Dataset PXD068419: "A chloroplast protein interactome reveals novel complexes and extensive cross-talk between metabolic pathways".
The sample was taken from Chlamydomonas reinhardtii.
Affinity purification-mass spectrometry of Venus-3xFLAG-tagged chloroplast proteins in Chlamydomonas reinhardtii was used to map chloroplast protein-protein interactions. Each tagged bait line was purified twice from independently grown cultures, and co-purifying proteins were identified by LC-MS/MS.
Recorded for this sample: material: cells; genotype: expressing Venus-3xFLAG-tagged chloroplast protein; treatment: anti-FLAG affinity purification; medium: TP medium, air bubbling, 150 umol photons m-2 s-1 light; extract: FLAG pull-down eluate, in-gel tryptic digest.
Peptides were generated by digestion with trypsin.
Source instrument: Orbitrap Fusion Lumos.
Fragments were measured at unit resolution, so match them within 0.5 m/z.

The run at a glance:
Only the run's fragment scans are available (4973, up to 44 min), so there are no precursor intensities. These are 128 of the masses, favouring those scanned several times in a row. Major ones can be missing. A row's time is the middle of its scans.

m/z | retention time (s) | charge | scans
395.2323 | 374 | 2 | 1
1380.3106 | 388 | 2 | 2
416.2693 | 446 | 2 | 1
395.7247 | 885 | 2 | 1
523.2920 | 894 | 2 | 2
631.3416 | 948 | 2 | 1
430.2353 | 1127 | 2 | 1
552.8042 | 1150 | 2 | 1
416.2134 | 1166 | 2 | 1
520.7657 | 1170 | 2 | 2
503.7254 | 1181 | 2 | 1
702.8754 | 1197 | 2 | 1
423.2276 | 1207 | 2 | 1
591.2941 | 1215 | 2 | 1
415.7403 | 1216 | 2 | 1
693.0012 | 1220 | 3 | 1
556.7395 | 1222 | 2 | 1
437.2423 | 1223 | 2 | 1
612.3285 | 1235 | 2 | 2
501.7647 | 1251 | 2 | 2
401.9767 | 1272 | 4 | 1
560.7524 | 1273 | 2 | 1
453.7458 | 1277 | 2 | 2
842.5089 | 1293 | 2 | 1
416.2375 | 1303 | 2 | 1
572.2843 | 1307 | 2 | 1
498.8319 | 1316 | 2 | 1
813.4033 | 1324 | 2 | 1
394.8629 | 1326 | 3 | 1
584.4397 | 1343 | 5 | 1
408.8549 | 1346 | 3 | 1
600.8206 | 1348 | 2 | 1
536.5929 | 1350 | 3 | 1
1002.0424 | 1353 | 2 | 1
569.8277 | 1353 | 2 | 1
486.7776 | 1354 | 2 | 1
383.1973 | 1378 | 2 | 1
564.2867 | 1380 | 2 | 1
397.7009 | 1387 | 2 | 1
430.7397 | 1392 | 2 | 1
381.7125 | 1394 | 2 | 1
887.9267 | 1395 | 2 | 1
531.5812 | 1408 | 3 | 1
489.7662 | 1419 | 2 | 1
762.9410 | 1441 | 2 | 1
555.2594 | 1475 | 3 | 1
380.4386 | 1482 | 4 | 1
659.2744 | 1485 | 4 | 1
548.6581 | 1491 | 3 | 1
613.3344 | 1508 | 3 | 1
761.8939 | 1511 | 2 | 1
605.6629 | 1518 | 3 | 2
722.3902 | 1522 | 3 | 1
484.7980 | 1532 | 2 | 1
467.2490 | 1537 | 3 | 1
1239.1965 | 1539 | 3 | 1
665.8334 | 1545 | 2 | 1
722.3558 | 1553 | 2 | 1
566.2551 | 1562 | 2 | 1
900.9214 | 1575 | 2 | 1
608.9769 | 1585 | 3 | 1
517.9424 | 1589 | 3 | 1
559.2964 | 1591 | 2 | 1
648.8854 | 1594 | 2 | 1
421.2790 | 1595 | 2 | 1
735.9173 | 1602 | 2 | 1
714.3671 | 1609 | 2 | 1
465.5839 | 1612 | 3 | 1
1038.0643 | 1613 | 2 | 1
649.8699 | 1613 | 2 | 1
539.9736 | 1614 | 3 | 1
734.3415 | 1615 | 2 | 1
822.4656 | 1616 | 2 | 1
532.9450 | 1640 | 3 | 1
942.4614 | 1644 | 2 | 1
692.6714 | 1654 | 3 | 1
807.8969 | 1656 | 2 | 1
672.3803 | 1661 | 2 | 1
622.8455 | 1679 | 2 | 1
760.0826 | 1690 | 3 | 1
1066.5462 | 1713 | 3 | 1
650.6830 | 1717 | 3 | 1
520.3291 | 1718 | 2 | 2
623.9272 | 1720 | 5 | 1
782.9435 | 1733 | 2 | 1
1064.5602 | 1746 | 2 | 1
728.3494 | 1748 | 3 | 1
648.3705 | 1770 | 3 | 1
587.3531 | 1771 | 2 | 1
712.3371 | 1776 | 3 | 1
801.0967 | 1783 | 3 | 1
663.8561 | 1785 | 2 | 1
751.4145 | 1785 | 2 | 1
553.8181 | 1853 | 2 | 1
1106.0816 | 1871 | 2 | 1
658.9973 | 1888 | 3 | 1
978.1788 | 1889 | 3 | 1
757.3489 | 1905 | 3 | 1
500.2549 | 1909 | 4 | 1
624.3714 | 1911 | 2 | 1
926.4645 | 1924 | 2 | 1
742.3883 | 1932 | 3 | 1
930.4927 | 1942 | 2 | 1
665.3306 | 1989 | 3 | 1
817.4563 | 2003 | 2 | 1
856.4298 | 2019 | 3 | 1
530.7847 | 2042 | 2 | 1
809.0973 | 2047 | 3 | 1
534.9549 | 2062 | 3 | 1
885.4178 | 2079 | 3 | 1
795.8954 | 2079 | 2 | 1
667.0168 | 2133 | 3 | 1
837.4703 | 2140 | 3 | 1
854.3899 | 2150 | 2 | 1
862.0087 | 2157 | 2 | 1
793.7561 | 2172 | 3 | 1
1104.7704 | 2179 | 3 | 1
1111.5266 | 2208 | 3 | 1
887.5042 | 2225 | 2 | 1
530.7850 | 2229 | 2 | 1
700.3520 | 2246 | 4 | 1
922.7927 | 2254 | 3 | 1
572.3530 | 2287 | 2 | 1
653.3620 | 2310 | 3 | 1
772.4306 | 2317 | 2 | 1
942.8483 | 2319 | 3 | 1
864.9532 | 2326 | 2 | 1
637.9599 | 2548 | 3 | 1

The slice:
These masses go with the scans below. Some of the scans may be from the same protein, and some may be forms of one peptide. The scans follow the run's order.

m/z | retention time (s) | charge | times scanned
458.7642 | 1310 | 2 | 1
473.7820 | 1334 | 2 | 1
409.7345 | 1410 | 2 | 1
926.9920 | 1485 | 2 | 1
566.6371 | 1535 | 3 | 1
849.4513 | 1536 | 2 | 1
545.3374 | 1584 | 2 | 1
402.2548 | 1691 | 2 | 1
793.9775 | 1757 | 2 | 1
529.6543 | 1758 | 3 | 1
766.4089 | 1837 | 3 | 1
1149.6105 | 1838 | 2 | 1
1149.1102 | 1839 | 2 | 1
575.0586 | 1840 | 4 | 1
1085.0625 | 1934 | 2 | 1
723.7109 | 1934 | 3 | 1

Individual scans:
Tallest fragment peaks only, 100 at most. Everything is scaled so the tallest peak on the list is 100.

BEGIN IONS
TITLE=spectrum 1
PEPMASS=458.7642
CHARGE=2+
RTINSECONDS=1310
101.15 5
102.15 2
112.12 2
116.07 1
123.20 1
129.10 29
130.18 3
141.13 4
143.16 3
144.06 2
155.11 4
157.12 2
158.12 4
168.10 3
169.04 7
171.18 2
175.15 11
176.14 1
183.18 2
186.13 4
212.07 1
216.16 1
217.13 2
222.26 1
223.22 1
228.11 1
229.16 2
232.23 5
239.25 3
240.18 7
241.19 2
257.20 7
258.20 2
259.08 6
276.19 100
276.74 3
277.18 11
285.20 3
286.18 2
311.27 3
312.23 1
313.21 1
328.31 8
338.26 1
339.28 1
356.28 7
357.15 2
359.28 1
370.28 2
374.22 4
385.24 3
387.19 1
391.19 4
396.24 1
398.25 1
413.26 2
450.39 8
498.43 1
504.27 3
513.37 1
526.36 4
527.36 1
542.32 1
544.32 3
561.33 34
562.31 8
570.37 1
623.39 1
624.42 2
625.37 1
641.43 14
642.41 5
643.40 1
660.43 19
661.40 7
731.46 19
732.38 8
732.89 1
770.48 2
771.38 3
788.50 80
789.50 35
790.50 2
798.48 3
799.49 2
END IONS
Assignment: KGAVGLDTR
Certainty: very high
Protein: Small ribosomal subunit protein uS2c (rps2, A0A218N8X3)
Peak assignments: 175.15 -> y1, 276.19 -> y2, 391.19 -> y3, 504.27 -> y4, 561.33 -> y5, 660.43 -> y6, 731.46 -> y7, 788.50 -> y8, 186.13 -> b2, 257.20 -> b3, 356.28 -> b4, 526.36 -> b6, 641.43 -> b7, 259.08 -> y2-NH3, 374.22 -> y3-NH3, 544.32 -> y5-NH3, 771.38 -> y8-NH3, 168.10 -> b2-H2O, 169.04 -> b2-NH3, 239.25 -> b3-H2O, 240.18 -> b3-NH3, 624.42 -> b7-NH3, 101.15 -> a1, 229.16 -> a3, 328.31 -> a4, 357.15 -> b4 13C, 527.36 -> b6 13C, 562.31 -> y5 13C, 661.40 -> y6 13C, 732.38 -> y7 13C, 789.50 -> y8 13C

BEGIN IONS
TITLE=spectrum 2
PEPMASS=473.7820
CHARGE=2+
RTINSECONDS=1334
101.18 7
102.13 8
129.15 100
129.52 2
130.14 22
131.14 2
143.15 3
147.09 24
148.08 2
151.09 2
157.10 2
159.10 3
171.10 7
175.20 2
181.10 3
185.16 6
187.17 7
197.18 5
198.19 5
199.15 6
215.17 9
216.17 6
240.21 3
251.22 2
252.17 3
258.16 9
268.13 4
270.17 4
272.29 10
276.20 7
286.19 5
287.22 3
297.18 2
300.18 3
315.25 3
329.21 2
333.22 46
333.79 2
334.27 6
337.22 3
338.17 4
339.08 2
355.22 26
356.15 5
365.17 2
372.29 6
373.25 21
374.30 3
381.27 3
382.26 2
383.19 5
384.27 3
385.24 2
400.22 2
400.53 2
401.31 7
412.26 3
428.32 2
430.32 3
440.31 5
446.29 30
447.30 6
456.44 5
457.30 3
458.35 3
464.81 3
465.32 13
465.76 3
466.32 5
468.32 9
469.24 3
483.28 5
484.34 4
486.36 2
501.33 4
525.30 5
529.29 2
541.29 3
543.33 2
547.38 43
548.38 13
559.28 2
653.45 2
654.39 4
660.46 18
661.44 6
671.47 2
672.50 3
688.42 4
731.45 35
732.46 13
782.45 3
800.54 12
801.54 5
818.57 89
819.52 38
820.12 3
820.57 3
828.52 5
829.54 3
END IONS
Assignment: KSAITIGEK
Certainty: very high
Protein: Small ribosomal subunit protein uS2c (rps2, A0A218N8X3)
Peak assignments: 147.09 -> y1, 276.20 -> y2, 333.22 -> y3, 446.29 -> y4, 547.38 -> y5, 660.46 -> y6, 731.45 -> y7, 818.57 -> y8, 400.22 -> b4, 501.33 -> b5, 671.47 -> b7, 800.54 -> b8, 129.15 -> y1-H2O, 258.16 -> y2-H2O, 315.25 -> y3-H2O, 428.32 -> y4-H2O, 529.29 -> y5-H2O, 199.15 -> b2-NH3, 270.17 -> b3-NH3, 653.45 -> b7-H2O, 654.39 -> b7-NH3, 782.45 -> b8-H2O, 101.18 -> a1, 447.30 -> y4 13C, 548.38 -> y5 13C, 661.44 -> y6 13C, 732.46 -> y7 13C, 819.52 -> y8 13C

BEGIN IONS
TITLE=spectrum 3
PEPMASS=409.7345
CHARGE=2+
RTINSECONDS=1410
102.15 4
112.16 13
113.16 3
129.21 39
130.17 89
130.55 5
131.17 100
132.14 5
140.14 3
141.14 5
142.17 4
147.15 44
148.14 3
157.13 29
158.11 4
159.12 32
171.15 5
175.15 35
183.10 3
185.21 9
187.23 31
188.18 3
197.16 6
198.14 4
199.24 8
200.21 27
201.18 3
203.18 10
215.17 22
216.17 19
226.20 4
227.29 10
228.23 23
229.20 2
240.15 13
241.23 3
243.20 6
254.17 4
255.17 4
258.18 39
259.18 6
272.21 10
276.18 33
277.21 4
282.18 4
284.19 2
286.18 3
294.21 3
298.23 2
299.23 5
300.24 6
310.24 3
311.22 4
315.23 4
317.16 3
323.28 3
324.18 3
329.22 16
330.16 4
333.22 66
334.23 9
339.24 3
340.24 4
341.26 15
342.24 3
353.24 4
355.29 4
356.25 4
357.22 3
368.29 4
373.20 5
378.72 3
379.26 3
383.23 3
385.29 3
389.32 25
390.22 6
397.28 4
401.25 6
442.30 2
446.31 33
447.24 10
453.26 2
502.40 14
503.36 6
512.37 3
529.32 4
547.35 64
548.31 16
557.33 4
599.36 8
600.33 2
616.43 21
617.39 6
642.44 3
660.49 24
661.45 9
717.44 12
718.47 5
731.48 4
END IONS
Relative to scan 2, this peptide measures about 128.09 Da lighter. The peaks in common include that scan's y1, y2, y3, y4, y5, y6 and y7. Shifted by that mass: scan 2's b4 to 272.21 (b3 here), b5 to 373.20 (b4 here).
Assignment: SAITIGEK
Certainty: very high
Protein: Small ribosomal subunit protein uS2c (rps2, A0A218N8X3)
Peak assignments: 147.15 -> y1, 276.18 -> y2, 333.22 -> y3, 446.31 -> y4, 547.35 -> y5, 660.49 -> y6, 731.48 -> y7, 159.12 -> b2, 272.21 -> b3, 373.20 -> b4, 129.21 -> y1-H2O, 130.17 -> y1-NH3, 258.18 -> y2-H2O, 315.23 -> y3-H2O, 529.32 -> y5-H2O, 642.44 -> y6-H2O, 141.14 -> b2-H2O, 254.17 -> b3-H2O, 355.29 -> b4-H2O, 131.17 -> a2, 447.24 -> y4 13C, 548.31 -> y5 13C, 661.45 -> y6 13C

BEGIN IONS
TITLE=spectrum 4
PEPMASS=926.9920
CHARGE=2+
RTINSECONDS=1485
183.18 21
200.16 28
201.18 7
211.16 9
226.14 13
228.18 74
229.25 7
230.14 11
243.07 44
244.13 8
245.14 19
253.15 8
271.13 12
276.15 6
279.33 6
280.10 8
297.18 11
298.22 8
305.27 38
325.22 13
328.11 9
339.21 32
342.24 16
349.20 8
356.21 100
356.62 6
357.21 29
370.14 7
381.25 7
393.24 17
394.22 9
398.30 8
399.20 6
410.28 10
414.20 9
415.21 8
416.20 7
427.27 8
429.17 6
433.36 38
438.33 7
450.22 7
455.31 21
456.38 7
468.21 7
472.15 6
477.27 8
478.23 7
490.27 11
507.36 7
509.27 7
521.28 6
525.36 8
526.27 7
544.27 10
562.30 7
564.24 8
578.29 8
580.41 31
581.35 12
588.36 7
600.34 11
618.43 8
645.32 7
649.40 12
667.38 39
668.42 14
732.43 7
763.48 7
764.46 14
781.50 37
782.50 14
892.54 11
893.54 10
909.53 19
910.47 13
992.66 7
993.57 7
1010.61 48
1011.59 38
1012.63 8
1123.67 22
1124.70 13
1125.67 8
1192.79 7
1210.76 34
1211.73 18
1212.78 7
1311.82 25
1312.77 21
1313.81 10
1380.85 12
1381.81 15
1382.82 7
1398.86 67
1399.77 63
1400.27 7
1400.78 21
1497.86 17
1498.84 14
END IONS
Assignment: LNQVSTSLTQNSFKGTK
Certainty: very high
Protein: Small ribosomal subunit protein uS2c (rps2, A0A218N8X3)
Peak assignments: 305.27 -> y3, 433.36 -> y4, 580.41 -> y5, 667.38 -> y6, 781.50 -> y7, 909.53 -> y8, 1010.61 -> y9, 1123.67 -> y10, 1210.76 -> y11, 1311.82 -> y12, 1398.86 -> y13, 1497.86 -> y14, 228.18 -> b2, 356.21 -> b3, 455.31 -> b4, 230.14 -> y2-H2O, 649.40 -> y6-H2O, 763.48 -> y7-H2O, 764.46 -> y7-NH3, 892.54 -> y8-NH3, 992.66 -> y9-H2O, 993.57 -> y9-NH3, 1192.79 -> y11-H2O, 211.16 -> b2-NH3, 339.21 -> b3-NH3, 438.33 -> b4-NH3, 525.36 -> b5-NH3, 200.16 -> a2, 427.27 -> a4, 456.38 -> b4 13C, 581.35 -> y5 13C, 668.42 -> y6 13C, 782.50 -> y7 13C, 910.47 -> y8 13C, 1011.59 -> y9 13C, 1124.70 -> y10 13C, 1211.73 -> y11 13C, 1312.77 -> y12 13C, 1399.77 -> y13 13C, 1498.84 -> y14 13C

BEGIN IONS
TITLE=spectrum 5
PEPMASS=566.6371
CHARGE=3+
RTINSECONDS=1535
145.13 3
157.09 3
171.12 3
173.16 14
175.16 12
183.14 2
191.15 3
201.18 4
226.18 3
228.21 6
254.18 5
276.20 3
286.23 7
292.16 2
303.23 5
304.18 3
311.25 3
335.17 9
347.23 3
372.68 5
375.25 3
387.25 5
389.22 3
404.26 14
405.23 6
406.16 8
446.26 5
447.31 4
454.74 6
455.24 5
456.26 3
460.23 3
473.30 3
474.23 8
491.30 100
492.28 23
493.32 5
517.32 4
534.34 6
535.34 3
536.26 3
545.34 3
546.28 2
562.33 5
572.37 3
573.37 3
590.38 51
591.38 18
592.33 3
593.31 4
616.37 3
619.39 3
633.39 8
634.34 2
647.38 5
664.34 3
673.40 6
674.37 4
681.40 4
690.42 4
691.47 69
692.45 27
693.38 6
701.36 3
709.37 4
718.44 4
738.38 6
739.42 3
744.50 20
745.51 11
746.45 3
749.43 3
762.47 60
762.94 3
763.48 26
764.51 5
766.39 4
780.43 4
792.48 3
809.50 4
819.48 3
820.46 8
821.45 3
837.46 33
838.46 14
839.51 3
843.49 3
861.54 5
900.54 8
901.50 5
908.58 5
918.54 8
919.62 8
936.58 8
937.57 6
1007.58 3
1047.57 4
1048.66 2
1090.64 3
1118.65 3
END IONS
Assignment: VKNGYAFGVATVSTQR
Certainty: very high
Protein: Small ribosomal subunit protein uS2c (rps2, A0A218N8X3)
Peak assignments: 175.16 -> y1, 303.23 -> y2, 404.26 -> y3, 491.30 -> y4, 590.38 -> y5, 691.47 -> y6, 762.47 -> y7, 861.54 -> y8, 918.54 -> y9, 228.21 -> b2, 562.33 -> b5, 633.39 -> b6, 780.43 -> b7, 837.46 -> b8, 936.58 -> b9, 1007.58 -> b10, 286.23 -> y2-NH3, 387.25 -> y3-NH3, 473.30 -> y4-H2O, 572.37 -> y5-H2O, 573.37 -> y5-NH3, 673.40 -> y6-H2O, 744.50 -> y7-H2O, 545.34 -> b5-NH3, 616.37 -> b6-NH3, 492.28 -> y4 13C, 591.38 -> y5 13C, 634.34 -> b6 13C, 692.45 -> y6 13C, 745.51 -> y7-H2O 13C, 838.46 -> b8 13C, 937.57 -> b9 13C

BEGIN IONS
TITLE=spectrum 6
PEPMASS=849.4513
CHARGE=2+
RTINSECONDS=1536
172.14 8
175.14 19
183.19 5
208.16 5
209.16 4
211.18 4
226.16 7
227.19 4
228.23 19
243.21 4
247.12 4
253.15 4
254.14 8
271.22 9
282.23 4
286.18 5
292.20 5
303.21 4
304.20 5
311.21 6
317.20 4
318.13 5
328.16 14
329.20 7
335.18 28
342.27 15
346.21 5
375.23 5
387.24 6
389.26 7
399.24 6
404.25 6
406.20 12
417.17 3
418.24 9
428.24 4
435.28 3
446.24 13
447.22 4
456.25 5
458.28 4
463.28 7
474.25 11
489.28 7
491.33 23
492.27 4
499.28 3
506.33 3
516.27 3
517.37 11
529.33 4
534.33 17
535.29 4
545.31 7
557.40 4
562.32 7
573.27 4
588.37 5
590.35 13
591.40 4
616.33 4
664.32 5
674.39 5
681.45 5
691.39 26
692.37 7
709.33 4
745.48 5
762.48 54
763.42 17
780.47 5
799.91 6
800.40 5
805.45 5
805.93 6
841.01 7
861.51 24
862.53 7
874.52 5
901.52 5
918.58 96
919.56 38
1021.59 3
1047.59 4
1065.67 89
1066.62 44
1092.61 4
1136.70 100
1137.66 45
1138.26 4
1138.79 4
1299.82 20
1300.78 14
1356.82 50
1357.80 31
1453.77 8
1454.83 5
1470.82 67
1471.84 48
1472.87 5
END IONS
The same neutral mass as scan 5, in a different charge state and at about the same time. Shared peaks include that scan's y2, y3, y4, y5, y6, y7, y8 and y9.
Assignment: VKNGYAFGVATVSTQR
Certainty: very high
Protein: Small ribosomal subunit protein uS2c (rps2, A0A218N8X3)
Peak assignments: 175.14 -> y1, 303.21 -> y2, 404.25 -> y3, 491.33 -> y4, 590.35 -> y5, 691.39 -> y6, 762.48 -> y7, 861.51 -> y8, 918.58 -> y9, 1065.67 -> y10, 1136.70 -> y11, 1299.82 -> y12, 1356.82 -> y13, 1470.82 -> y14, 228.23 -> b2, 342.27 -> b3, 399.24 -> b4, 562.32 -> b5, 780.47 -> b7, 286.18 -> y2-NH3, 387.24 -> y3-NH3, 474.25 -> y4-NH3, 573.27 -> y5-NH3, 674.39 -> y6-NH3, 745.48 -> y7-NH3, 901.52 -> y9-NH3, 1047.59 -> y10-H2O, 1453.77 -> y14-NH3, 211.18 -> b2-NH3, 545.31 -> b5-NH3, 616.33 -> b6-NH3, 534.33 -> a5, 492.27 -> y4 13C, 591.40 -> y5 13C, 692.37 -> y6 13C, 862.53 -> y8 13C, 919.56 -> y9 13C, 1066.62 -> y10 13C, 1137.66 -> y11 13C, 1300.78 -> y12 13C, 1357.80 -> y13 13C, 1454.83 -> y14-NH3 13C, 1471.84 -> y14 13C

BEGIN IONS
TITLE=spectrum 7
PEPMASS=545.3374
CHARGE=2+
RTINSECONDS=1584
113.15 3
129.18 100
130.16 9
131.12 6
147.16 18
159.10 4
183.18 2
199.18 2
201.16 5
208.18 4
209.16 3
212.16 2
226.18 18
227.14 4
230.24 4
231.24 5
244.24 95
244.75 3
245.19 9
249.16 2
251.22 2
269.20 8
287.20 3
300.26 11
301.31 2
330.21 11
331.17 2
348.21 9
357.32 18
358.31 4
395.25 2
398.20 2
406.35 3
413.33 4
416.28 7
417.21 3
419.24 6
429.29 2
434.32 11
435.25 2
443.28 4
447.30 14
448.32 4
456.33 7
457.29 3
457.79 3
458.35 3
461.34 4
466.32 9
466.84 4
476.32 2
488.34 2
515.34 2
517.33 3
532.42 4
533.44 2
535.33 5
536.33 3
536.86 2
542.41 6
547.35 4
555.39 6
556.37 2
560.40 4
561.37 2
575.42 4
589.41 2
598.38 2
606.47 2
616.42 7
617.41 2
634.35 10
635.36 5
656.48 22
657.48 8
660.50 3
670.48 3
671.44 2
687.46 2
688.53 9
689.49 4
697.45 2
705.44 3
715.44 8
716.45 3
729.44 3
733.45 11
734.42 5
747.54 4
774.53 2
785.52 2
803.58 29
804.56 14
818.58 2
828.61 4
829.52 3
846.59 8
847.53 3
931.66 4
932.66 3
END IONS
Assignment: GTKFTVVLPK
Certainty: very high
Protein: Small ribosomal subunit protein uS2c (rps2, A0A218N8X3)
Peak assignments: 147.16 -> y1, 244.24 -> y2, 357.32 -> y3, 456.33 -> y4, 555.39 -> y5, 656.48 -> y6, 803.58 -> y7, 931.66 -> y8, 466.32 -> y8++, 159.10 -> b2, 287.20 -> b3, 434.32 -> b4, 535.33 -> b5, 634.35 -> b6, 733.45 -> b7, 846.59 -> b8, 129.18 -> y1-H2O, 226.18 -> y2-H2O, 785.52 -> y7-H2O, 269.20 -> b3-H2O, 416.28 -> b4-H2O, 517.33 -> b5-H2O, 616.42 -> b6-H2O, 715.44 -> b7-H2O, 828.61 -> b8-H2O, 406.35 -> a4, 358.31 -> y3 13C, 435.25 -> b4 13C, 457.29 -> y4 13C, 556.37 -> y5 13C, 635.36 -> b6 13C, 657.48 -> y6 13C, 734.42 -> b7 13C, 804.56 -> y7 13C, 847.53 -> b8 13C

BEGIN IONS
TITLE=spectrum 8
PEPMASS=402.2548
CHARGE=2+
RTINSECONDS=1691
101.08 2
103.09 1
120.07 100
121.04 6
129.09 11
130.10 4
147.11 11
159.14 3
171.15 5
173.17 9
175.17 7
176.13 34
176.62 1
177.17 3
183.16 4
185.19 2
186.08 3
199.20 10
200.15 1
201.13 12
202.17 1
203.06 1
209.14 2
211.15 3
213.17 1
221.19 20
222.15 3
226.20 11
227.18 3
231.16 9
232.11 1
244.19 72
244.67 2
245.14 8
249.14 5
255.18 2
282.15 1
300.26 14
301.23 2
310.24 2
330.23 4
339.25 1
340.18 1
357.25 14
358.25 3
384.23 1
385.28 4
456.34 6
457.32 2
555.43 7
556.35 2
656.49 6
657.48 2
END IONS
Relative to scan 7, this peptide measures about 286.17 Da lighter. Recurring here: that scan's y1, y2, y3, y4, y5 and y6. Moved by the same mass: that scan's b5 to 249.14 (b2 here).
Assignment: FTVVLPK
Certainty: very high
Protein: Small ribosomal subunit protein uS2c (rps2, A0A218N8X3)
Peak assignments: 147.11 -> y1, 244.19 -> y2, 357.25 -> y3, 456.34 -> y4, 555.43 -> y5, 656.49 -> y6, 249.14 -> b2, 129.09 -> y1-H2O, 226.20 -> y2-H2O, 231.16 -> b2-H2O, 330.23 -> b3-H2O, 221.19 -> a2, 358.25 -> y3 13C, 457.32 -> y4 13C, 556.35 -> y5 13C

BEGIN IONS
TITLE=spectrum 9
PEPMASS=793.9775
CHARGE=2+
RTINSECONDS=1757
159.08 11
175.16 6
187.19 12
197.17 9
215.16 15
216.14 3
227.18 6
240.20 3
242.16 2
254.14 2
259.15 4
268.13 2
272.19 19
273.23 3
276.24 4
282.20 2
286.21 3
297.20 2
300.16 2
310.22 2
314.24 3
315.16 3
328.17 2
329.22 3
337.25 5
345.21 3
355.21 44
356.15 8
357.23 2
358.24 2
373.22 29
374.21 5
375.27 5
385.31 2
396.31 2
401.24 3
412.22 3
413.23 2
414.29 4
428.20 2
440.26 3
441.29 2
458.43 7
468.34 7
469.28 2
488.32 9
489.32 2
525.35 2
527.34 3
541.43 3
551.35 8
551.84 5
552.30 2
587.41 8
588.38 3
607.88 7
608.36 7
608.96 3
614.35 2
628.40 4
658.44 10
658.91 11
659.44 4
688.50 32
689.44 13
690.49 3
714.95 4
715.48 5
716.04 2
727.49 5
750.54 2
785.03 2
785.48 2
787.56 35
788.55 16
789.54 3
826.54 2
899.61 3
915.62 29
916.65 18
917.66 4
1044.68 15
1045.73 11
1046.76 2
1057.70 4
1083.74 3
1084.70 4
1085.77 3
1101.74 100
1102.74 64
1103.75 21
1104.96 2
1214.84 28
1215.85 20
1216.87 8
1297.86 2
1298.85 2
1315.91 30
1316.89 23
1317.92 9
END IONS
Compared with scan 3, this peptide measures about 768.49 Da heavier. Shared peaks include that scan's b2, b3 and b4. Shifted by that mass: scan 3's y1 to 915.62 (y8 here), y2 to 1044.68 (y9 here), y3 to 1101.74 (y10 here), y4 to 1214.84 (y11 here), y5 to 1315.91 (y12 here).
Assignment: SAITIGEKVTVLVTR
Certainty: very high
Protein: Small ribosomal subunit protein uS2c (rps2, A0A218N8X3)
Peak assignments: 175.16 -> y1, 276.24 -> y2, 375.27 -> y3, 488.32 -> y4, 587.41 -> y5, 688.50 -> y6, 787.56 -> y7, 915.62 -> y8, 1044.68 -> y9, 1101.74 -> y10, 551.35 -> y10++, 1214.84 -> y11, 607.88 -> y11++, 1315.91 -> y12, 658.44 -> y12++, 714.95 -> y13++, 750.54 -> y14++, 159.08 -> b2, 272.19 -> b3, 373.22 -> b4, 899.61 -> b9, 259.15 -> y2-NH3, 1083.74 -> y10-H2O, 1084.70 -> y10-NH3, 1297.86 -> y12-H2O, 1298.85 -> y12-NH3, 254.14 -> b3-H2O, 355.21 -> b4-H2O, 468.34 -> b5-H2O, 525.35 -> b6-H2O, 345.21 -> a4, 785.03 -> p-H2O++, 356.15 -> b4-H2O 13C, 374.21 -> b4 13C, 469.28 -> b5-H2O 13C, 489.32 -> y4 13C, 588.38 -> y5 13C, 689.44 -> y6 13C, 788.55 -> y7 13C, 916.65 -> y8 13C, 1045.73 -> y9 13C, 1085.77 -> y10-NH3 13C, 1102.74 -> y10 13C, 1215.85 -> y11 13C, 1316.89 -> y12 13C

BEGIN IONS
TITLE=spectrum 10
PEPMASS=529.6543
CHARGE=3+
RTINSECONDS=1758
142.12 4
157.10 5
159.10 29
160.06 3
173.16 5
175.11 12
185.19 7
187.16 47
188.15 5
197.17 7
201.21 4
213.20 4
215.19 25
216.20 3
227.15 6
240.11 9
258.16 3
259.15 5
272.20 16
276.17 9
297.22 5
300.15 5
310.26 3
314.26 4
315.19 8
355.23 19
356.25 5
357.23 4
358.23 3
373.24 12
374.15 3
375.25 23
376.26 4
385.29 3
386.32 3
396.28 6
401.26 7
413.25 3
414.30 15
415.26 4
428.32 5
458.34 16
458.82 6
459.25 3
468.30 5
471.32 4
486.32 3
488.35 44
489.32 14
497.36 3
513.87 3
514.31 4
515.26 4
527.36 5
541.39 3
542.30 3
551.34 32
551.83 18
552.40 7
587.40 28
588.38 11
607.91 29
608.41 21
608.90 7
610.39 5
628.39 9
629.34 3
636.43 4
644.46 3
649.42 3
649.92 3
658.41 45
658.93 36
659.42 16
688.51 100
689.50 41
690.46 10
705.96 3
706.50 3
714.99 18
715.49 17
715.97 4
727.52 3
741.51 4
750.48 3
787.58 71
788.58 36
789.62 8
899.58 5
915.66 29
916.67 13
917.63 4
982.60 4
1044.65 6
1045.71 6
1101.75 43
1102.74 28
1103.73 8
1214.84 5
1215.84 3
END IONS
Same neutral mass as scan 9, in a different charge state and at about the same time. The peaks in common include that scan's y9, y10, y10++, y11, y11++, y12++, y13++ and y14++.
Assignment: SAITIGEKVTVLVTR
Certainty: very high
Protein: Small ribosomal subunit protein uS2c (rps2, A0A218N8X3)
Peak assignments: 175.11 -> y1, 276.17 -> y2, 375.25 -> y3, 488.35 -> y4, 587.40 -> y5, 688.51 -> y6, 787.58 -> y7, 915.66 -> y8, 1044.65 -> y9, 1101.75 -> y10, 551.34 -> y10++, 1214.84 -> y11, 607.91 -> y11++, 658.41 -> y12++, 714.99 -> y13++, 750.48 -> y14++, 159.10 -> b2, 272.20 -> b3, 373.24 -> b4, 187.16 -> b4++, 486.32 -> b5, 899.58 -> b9, 157.10 -> y1-H2O, 258.16 -> y2-H2O, 259.15 -> y2-NH3, 355.23 -> b4-H2O, 468.30 -> b5-H2O, 982.60 -> b10-H2O, 458.34 -> y8++ or a5, 356.25 -> b4-H2O 13C, 374.15 -> b4 13C, 376.26 -> y3 13C, 489.32 -> y4 13C, 588.38 -> y5 13C, 689.50 -> y6 13C, 788.58 -> y7 13C, 916.67 -> y8 13C, 1102.74 -> y10 13C, 1215.84 -> y11 13C

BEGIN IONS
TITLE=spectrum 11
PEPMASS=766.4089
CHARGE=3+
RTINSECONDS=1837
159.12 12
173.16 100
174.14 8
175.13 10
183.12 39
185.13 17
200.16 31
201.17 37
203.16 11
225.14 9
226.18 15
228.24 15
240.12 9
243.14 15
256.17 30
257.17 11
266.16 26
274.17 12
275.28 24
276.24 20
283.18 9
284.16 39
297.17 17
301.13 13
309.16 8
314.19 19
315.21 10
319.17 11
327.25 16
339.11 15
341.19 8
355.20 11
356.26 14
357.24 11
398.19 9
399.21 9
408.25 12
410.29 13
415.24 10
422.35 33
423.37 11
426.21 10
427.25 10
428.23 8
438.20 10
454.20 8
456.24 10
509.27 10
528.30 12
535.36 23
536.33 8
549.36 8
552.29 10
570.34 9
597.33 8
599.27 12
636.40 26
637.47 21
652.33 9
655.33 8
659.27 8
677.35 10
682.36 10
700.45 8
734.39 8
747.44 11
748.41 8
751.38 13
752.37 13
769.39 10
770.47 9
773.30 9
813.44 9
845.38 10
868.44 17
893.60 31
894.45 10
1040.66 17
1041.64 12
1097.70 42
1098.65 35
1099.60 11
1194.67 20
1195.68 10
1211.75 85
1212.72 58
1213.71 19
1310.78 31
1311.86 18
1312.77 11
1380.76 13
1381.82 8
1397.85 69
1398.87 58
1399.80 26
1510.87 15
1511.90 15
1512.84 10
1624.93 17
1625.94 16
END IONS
Assignment: VTTATAQNLSVNGFEQTLFKK
Certainty: very high
Protein: Small ribosomal subunit protein uS2c (rps2, A0A218N8X3)
Peak assignments: 275.28 -> y2, 422.35 -> y3, 535.36 -> y4, 636.40 -> y5, 893.60 -> y7, 1040.66 -> y8, 1097.70 -> y9, 549.36 -> y9++, 1211.75 -> y10, 1310.78 -> y11, 1397.85 -> y12, 1510.87 -> y13, 1624.93 -> y14, 201.17 -> b2, 1194.67 -> y10-NH3, 597.33 -> y10-H2O++, 1380.76 -> y12-NH3, 183.12 -> b2-H2O, 284.16 -> b3-H2O, 173.16 -> a2, 274.17 -> a3, 423.37 -> y3 13C, 536.33 -> y4 13C, 894.45 -> y7 13C, 1041.64 -> y8 13C, 1098.65 -> y9 13C, 1195.68 -> y10-NH3 13C, 1212.72 -> y10 13C, 1311.86 -> y11 13C, 1381.82 -> y12-NH3 13C, 1398.87 -> y12 13C, 1511.90 -> y13 13C, 1625.94 -> y14 13C

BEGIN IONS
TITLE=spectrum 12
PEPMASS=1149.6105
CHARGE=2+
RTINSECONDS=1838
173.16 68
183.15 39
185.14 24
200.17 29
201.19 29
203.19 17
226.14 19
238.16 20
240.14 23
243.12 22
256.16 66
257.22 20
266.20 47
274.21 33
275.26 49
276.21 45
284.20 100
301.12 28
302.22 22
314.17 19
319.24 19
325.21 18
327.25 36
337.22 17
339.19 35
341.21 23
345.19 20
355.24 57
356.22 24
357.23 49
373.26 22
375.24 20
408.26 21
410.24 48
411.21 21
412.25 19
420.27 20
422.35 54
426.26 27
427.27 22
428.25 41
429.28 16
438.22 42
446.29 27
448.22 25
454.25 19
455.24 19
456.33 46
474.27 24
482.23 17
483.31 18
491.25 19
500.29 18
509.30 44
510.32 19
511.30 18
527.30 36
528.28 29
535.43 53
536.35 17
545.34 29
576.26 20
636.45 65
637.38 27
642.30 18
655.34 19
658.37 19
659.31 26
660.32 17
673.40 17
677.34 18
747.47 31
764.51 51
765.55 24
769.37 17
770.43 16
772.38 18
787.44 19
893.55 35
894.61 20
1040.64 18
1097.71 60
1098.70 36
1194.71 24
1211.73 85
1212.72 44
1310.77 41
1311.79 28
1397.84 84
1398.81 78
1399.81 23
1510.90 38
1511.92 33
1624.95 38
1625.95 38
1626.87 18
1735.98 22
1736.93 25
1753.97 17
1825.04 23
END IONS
Assignment: VTTATAQNLSVNGFEQTLFKK picked at isotope +1
Certainty: moderate
Competing matches: VTTATAQNLSVN[+0.9840]GFEQTLFKK (very low)
Deamidation and a 13C precursor both add about 1 Da.
Protein: Small ribosomal subunit protein uS2c (rps2, A0A218N8X3)
Peak assignments, assuming the first: 275.26 -> y2, 422.35 -> y3, 535.43 -> y4, 636.45 -> y5, 764.51 -> y6, 893.55 -> y7, 1040.64 -> y8, 1097.71 -> y9, 1211.73 -> y10, 1310.77 -> y11, 1397.84 -> y12, 1510.90 -> y13, 1624.95 -> y14, 201.19 -> b2, 302.22 -> b3, 373.26 -> b4, 474.27 -> b5, 545.34 -> b6, 673.40 -> b7, 787.44 -> b8, 1194.71 -> y10-NH3, 1735.98 -> y15-NH3, 183.15 -> b2-H2O, 284.20 -> b3-H2O, 355.24 -> b4-H2O, 456.33 -> b5-H2O, 527.30 -> b6-H2O, 655.34 -> b7-H2O, 769.37 -> b8-H2O, 173.16 -> a2, 274.21 -> a3, 345.19 -> a4, 446.29 -> a5, 536.35 -> y4 13C, 637.38 -> y5 13C, 765.55 -> y6 13C, 894.61 -> y7 13C, 1098.70 -> y9 13C, 1212.72 -> y10 13C, 1311.79 -> y11 13C, 1398.81 -> y12 13C, 1511.92 -> y13 13C, 1625.95 -> y14 13C, 1736.93 -> y15-NH3 13C

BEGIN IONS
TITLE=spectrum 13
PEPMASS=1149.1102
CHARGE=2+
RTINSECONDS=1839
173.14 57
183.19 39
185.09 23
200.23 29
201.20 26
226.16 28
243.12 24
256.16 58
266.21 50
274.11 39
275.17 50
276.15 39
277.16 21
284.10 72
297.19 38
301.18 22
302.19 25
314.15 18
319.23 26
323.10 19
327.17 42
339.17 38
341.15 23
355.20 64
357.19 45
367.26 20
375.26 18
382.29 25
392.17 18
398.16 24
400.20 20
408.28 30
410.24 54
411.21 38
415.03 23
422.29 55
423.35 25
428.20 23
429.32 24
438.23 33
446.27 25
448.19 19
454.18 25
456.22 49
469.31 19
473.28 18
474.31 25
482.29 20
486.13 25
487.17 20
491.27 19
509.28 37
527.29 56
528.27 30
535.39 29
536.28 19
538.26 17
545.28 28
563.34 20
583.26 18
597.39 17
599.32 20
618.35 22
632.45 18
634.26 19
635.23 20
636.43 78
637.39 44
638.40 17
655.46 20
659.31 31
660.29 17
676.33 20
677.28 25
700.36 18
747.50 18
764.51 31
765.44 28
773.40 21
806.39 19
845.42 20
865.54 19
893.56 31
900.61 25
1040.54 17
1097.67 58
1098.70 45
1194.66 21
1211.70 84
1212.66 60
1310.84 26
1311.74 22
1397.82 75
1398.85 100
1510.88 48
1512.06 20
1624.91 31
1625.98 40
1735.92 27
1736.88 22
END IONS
Same neutral mass as scan 11, in a different charge state and at about the same time. Recurring here: that scan's y7, y8, y9, y10, y11, y12, y13 and y14.
Assignment: VTTATAQNLSVNGFEQTLFKK
Certainty: very high
Protein: Small ribosomal subunit protein uS2c (rps2, A0A218N8X3)
Peak assignments: 275.17 -> y2, 422.29 -> y3, 535.39 -> y4, 636.43 -> y5, 764.51 -> y6, 893.56 -> y7, 1040.54 -> y8, 1097.67 -> y9, 1211.70 -> y10, 1310.84 -> y11, 1397.82 -> y12, 1510.88 -> y13, 1624.91 -> y14, 201.20 -> b2, 302.19 -> b3, 474.31 -> b5, 545.28 -> b6, 900.61 -> b9, 747.50 -> y6-NH3, 1194.66 -> y10-NH3, 1735.92 -> y15-NH3, 183.19 -> b2-H2O, 355.20 -> b4-H2O, 456.22 -> b5-H2O, 527.29 -> b6-H2O, 655.46 -> b7-H2O, 173.14 -> a2, 274.11 -> a3, 446.27 -> a5, 1098.70 -> y9 13C, 1212.66 -> y10 13C, 1311.74 -> y11 13C, 1512.06 -> y13 13C, 1736.88 -> y15-NH3 13C

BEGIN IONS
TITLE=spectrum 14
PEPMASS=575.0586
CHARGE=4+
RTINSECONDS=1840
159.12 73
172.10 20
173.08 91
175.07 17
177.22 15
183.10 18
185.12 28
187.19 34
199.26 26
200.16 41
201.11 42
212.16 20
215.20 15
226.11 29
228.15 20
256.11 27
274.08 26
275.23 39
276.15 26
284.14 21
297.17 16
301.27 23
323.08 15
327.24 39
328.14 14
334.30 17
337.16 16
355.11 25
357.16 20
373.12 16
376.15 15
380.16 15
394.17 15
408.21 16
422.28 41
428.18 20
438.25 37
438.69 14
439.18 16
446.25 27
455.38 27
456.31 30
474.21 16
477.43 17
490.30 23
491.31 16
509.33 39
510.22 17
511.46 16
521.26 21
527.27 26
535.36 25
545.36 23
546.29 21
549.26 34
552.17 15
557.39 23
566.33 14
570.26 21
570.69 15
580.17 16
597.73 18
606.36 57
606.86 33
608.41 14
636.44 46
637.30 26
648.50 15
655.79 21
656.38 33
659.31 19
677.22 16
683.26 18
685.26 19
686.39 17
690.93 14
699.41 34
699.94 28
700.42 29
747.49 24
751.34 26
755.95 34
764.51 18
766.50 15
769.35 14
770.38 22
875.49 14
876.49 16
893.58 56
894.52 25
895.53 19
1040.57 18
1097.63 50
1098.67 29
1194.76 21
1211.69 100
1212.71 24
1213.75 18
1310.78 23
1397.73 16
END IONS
The same neutral mass as scan 11, in a different charge state and at about the same time. Shared peaks include that scan's y5, y7, y8, y9, y9++, y10, y11 and y12.
Assignment: VTTATAQNLSVNGFEQTLFKK
Certainty: very high
Protein: Small ribosomal subunit protein uS2c (rps2, A0A218N8X3)
Peak assignments: 275.23 -> y2, 422.28 -> y3, 535.36 -> y4, 636.44 -> y5, 764.51 -> y6, 893.58 -> y7, 1040.57 -> y8, 1097.63 -> y9, 549.26 -> y9++, 1211.69 -> y10, 606.36 -> y10++, 1310.78 -> y11, 655.79 -> y11++, 1397.73 -> y12, 699.41 -> y12++, 755.95 -> y13++, 201.11 -> b2, 187.19 -> b4++, 474.21 -> b5, 545.36 -> b6, 875.49 -> y7-H2O, 876.49 -> y7-NH3, 183.10 -> b2-H2O, 284.14 -> b3-H2O, 456.31 -> b5-H2O, 527.27 -> b6-H2O, 770.38 -> b8-NH3, 173.08 -> a2, 446.25 -> a5, 570.69 -> p-H2O++++, 894.52 -> y7 13C, 1098.67 -> y9 13C, 1212.71 -> y10 13C

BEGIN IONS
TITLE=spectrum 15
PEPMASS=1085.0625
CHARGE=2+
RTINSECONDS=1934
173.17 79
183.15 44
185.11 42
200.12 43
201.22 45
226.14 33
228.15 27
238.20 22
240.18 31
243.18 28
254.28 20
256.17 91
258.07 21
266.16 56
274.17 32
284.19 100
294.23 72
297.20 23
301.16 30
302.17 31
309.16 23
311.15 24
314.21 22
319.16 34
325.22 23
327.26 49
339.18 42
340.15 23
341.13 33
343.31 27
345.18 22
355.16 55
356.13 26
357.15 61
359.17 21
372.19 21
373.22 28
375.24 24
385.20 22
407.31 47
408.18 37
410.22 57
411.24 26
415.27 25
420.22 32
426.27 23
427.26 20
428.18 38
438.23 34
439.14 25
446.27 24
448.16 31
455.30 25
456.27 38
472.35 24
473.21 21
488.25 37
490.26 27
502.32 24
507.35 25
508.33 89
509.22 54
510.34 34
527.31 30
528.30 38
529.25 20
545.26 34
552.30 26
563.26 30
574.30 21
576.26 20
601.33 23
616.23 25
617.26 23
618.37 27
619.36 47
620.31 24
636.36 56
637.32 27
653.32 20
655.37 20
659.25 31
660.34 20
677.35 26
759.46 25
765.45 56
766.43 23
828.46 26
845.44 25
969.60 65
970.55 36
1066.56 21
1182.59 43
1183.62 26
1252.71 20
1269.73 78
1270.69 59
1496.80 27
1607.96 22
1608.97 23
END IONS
Relative to scan 11, the neutral mass is about 128.09 Da lighter. The peaks in common include scan 11's b2. Shifted by that mass: that scan's y3 to 294.23 (y2 here), y4 to 407.31 (y3 here), y5 to 508.33 (y4 here), y7 to 765.45 (y6 here), y9 to 969.60 (y8 here).
Assignment: VTTATAQNLSVNGFEQTLFK
Certainty: very high
Protein: Small ribosomal subunit protein uS2c (rps2, A0A218N8X3)
Peak assignments: 294.23 -> y2, 407.31 -> y3, 508.33 -> y4, 636.36 -> y5, 765.45 -> y6, 969.60 -> y8, 1182.59 -> y10, 1269.73 -> y11, 1496.80 -> y13, 201.22 -> b2, 302.17 -> b3, 373.22 -> b4, 545.26 -> b6, 490.26 -> y4-H2O, 618.37 -> y5-H2O, 1066.56 -> y9-NH3, 1252.71 -> y11-NH3, 183.15 -> b2-H2O, 284.19 -> b3-H2O, 355.16 -> b4-H2O, 456.27 -> b5-H2O, 527.31 -> b6-H2O, 655.37 -> b7-H2O, 173.17 -> a2, 274.17 -> a3, 345.18 -> a4, 446.27 -> a5, 759.46 -> a8, 637.32 -> y5 13C, 766.43 -> y6 13C, 970.55 -> y8 13C, 1270.69 -> y11 13C

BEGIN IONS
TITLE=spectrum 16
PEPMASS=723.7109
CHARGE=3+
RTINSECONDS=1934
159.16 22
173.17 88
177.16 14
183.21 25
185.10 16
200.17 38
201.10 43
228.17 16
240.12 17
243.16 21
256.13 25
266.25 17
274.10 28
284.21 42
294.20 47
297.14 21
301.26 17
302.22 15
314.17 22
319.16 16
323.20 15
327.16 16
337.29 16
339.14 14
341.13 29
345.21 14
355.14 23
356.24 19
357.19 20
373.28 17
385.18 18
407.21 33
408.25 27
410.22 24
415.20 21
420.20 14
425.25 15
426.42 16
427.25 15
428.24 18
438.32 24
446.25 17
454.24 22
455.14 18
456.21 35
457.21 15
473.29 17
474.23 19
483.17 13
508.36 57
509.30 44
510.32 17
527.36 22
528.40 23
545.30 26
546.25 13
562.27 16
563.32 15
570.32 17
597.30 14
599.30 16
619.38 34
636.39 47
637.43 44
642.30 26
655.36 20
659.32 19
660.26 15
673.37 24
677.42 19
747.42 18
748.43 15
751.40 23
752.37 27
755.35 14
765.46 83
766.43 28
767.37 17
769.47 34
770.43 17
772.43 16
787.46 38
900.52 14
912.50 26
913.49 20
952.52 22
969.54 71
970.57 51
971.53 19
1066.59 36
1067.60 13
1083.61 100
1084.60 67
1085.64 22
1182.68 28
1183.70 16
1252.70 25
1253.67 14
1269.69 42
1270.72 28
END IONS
Same neutral mass as scan 15, at another charge and at about the same time. The peaks in common include scan 15's y2, y3, y4, y5, y6, y8, y10 and y11.
Assignment: VTTATAQNLSVNGFEQTLFK
Certainty: very high
Protein: Small ribosomal subunit protein uS2c (rps2, A0A218N8X3)
Peak assignments: 294.20 -> y2, 407.21 -> y3, 508.36 -> y4, 636.39 -> y5, 765.46 -> y6, 912.50 -> y7, 969.54 -> y8, 1083.61 -> y9, 1182.68 -> y10, 1269.69 -> y11, 201.10 -> b2, 373.28 -> b4, 474.23 -> b5, 545.30 -> b6, 673.37 -> b7, 787.46 -> b8, 900.52 -> b9, 619.38 -> y5-NH3, 747.42 -> y6-H2O, 952.52 -> y8-NH3, 1066.59 -> y9-NH3, 284.21 -> b3-H2O, 527.36 -> b6-H2O, 655.36 -> b7-H2O, 769.47 -> b8-H2O, 173.17 -> a2, 345.21 -> a4, 766.43 -> y6 13C, 970.57 -> y8 13C, 1067.60 -> y9-NH3 13C, 1084.60 -> y9 13C, 1183.70 -> y10 13C, 1270.72 -> y11 13C

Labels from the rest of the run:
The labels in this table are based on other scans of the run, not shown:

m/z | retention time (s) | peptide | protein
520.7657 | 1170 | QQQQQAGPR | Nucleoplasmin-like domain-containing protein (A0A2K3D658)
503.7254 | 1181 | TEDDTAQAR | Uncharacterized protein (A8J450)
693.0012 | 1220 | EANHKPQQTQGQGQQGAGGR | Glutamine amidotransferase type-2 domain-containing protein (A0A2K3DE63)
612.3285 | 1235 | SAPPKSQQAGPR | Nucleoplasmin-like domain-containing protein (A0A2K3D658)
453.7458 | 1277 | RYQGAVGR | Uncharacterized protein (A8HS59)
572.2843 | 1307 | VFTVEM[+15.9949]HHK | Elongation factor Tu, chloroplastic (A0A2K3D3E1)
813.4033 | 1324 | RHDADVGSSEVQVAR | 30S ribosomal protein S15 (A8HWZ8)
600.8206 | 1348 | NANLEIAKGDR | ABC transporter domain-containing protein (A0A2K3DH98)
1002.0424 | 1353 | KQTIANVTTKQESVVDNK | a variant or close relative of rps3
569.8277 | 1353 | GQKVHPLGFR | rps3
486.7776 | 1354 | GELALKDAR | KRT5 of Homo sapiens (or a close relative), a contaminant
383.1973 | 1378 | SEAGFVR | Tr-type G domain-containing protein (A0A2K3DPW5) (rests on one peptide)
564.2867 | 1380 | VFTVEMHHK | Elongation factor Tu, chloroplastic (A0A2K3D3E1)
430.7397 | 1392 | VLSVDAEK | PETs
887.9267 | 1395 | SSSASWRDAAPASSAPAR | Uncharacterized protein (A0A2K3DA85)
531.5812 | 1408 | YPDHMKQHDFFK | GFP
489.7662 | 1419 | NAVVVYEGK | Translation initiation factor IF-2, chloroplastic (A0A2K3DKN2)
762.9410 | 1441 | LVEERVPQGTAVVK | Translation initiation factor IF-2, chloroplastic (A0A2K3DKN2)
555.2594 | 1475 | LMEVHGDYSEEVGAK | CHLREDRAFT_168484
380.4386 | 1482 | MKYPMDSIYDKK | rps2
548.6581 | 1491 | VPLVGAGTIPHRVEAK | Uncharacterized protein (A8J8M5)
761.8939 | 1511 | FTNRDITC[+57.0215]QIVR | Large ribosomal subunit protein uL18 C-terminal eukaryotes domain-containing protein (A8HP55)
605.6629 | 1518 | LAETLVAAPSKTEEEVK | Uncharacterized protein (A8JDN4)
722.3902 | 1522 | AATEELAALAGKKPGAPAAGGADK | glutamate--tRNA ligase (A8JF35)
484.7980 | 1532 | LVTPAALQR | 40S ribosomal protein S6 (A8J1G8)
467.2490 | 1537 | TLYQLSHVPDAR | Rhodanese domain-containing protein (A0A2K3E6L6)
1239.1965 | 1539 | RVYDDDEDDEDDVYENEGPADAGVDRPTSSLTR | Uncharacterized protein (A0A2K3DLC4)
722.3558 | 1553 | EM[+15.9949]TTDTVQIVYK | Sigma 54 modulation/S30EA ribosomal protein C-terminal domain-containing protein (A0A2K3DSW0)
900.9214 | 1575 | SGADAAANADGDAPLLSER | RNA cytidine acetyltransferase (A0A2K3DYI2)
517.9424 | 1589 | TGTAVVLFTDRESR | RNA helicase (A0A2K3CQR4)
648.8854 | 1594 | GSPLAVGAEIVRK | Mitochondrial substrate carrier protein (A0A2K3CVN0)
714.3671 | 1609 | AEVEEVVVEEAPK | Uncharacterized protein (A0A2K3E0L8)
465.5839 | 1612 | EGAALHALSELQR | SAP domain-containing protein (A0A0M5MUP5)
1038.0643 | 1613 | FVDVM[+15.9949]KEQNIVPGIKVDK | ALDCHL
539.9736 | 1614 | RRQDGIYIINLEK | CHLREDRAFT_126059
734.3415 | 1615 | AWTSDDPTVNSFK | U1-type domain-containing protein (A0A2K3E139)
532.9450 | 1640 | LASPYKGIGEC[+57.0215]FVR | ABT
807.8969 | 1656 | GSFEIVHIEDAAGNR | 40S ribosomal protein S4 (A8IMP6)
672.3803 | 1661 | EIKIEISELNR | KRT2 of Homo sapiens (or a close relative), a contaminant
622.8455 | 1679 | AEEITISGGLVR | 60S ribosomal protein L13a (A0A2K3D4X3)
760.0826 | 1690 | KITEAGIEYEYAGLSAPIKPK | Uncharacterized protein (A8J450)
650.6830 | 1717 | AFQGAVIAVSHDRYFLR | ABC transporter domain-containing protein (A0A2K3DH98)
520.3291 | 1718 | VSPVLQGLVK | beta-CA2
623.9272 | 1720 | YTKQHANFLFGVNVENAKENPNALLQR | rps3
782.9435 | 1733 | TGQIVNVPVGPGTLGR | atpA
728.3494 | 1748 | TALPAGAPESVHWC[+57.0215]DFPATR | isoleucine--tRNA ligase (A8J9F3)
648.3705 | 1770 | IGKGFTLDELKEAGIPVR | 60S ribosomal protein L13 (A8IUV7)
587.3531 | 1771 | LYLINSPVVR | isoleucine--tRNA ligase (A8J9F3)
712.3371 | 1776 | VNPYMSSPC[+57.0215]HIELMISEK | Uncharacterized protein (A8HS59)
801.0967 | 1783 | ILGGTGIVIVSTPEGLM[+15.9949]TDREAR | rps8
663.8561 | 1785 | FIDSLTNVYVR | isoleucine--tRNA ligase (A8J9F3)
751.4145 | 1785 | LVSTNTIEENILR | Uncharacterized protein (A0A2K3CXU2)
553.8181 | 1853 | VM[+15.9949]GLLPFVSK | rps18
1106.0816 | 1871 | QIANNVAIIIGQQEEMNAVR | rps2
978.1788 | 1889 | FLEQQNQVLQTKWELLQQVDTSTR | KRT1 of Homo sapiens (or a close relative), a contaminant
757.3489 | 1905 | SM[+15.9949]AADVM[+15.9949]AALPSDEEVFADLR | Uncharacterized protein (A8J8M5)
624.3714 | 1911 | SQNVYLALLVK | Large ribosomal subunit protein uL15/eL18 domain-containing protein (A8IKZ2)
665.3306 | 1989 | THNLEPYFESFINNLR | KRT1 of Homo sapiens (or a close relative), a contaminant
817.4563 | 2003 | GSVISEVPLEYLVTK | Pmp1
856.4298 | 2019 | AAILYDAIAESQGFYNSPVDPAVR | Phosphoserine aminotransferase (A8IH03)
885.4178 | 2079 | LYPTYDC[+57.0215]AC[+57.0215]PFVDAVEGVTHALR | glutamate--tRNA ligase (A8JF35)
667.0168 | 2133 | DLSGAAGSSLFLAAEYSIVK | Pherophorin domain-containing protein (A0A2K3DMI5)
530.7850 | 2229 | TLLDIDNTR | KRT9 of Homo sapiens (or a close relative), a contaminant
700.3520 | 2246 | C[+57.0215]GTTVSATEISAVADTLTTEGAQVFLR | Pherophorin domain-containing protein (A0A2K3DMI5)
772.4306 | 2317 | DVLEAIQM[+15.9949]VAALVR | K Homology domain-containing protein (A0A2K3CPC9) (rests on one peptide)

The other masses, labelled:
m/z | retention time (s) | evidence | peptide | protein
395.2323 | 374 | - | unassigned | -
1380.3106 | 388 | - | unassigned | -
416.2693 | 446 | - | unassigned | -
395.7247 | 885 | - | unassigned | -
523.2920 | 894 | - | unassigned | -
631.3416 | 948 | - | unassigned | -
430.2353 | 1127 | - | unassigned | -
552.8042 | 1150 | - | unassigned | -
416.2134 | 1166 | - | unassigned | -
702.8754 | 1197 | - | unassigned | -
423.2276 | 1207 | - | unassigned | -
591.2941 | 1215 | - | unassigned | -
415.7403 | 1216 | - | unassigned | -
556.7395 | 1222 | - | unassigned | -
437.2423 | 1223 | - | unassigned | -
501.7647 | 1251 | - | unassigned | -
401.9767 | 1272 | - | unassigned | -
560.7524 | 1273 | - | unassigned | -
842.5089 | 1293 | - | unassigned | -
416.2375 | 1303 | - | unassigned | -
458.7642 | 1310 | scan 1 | KGAVGLDTR | rps2
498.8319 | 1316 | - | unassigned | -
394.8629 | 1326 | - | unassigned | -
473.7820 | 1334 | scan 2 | KSAITIGEK | rps2
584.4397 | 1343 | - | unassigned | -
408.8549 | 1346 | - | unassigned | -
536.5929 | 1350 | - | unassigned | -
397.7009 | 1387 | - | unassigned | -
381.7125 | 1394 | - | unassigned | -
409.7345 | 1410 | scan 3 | SAITIGEK | rps2
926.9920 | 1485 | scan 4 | LNQVSTSLTQNSFKGTK | rps2
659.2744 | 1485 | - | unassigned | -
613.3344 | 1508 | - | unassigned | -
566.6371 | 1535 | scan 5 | VKNGYAFGVATVSTQR | rps2
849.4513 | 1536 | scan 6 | VKNGYAFGVATVSTQR | rps2
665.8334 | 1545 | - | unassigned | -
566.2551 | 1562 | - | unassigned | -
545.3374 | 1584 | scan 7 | GTKFTVVLPK | rps2
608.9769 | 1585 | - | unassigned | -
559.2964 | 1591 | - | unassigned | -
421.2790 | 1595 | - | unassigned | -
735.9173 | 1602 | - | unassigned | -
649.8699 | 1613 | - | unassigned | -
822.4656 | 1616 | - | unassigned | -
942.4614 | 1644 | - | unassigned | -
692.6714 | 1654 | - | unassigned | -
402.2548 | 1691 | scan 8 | FTVVLPK | rps2
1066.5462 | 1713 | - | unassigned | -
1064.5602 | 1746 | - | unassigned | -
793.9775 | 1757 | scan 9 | SAITIGEKVTVLVTR | rps2
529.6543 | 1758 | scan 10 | SAITIGEKVTVLVTR | rps2
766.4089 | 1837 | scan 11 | VTTATAQNLSVNGFEQTLFKK | rps2
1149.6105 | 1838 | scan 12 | VTTATAQNLSVNGFEQTLFKK picked at isotope +1 (uncertain) | rps2
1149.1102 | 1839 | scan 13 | VTTATAQNLSVNGFEQTLFKK | rps2
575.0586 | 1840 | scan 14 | VTTATAQNLSVNGFEQTLFKK | rps2
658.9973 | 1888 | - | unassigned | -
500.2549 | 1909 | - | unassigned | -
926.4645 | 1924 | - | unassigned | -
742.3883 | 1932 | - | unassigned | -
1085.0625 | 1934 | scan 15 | VTTATAQNLSVNGFEQTLFK | rps2
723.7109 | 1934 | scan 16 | VTTATAQNLSVNGFEQTLFK | rps2
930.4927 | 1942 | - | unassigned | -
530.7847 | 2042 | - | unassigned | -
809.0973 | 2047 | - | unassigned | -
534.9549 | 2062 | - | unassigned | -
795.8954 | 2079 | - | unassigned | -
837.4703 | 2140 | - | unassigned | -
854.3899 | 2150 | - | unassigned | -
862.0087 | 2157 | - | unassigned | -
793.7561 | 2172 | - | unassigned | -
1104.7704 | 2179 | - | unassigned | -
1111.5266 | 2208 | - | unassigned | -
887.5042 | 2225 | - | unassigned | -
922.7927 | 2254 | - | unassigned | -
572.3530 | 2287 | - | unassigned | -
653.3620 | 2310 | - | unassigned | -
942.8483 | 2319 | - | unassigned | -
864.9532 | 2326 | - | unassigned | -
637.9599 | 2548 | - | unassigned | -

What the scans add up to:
- Scans 1, 2, 3, 4, 5, 6, 7, 8, 9, 10, 11, 12, 13, 14, 15 and 16: 10 peptides of Small ribosomal subunit protein uS2c (rps2, A0A218N8X3). These scans cover residues 142-197 and 210-238 of its 910 residues.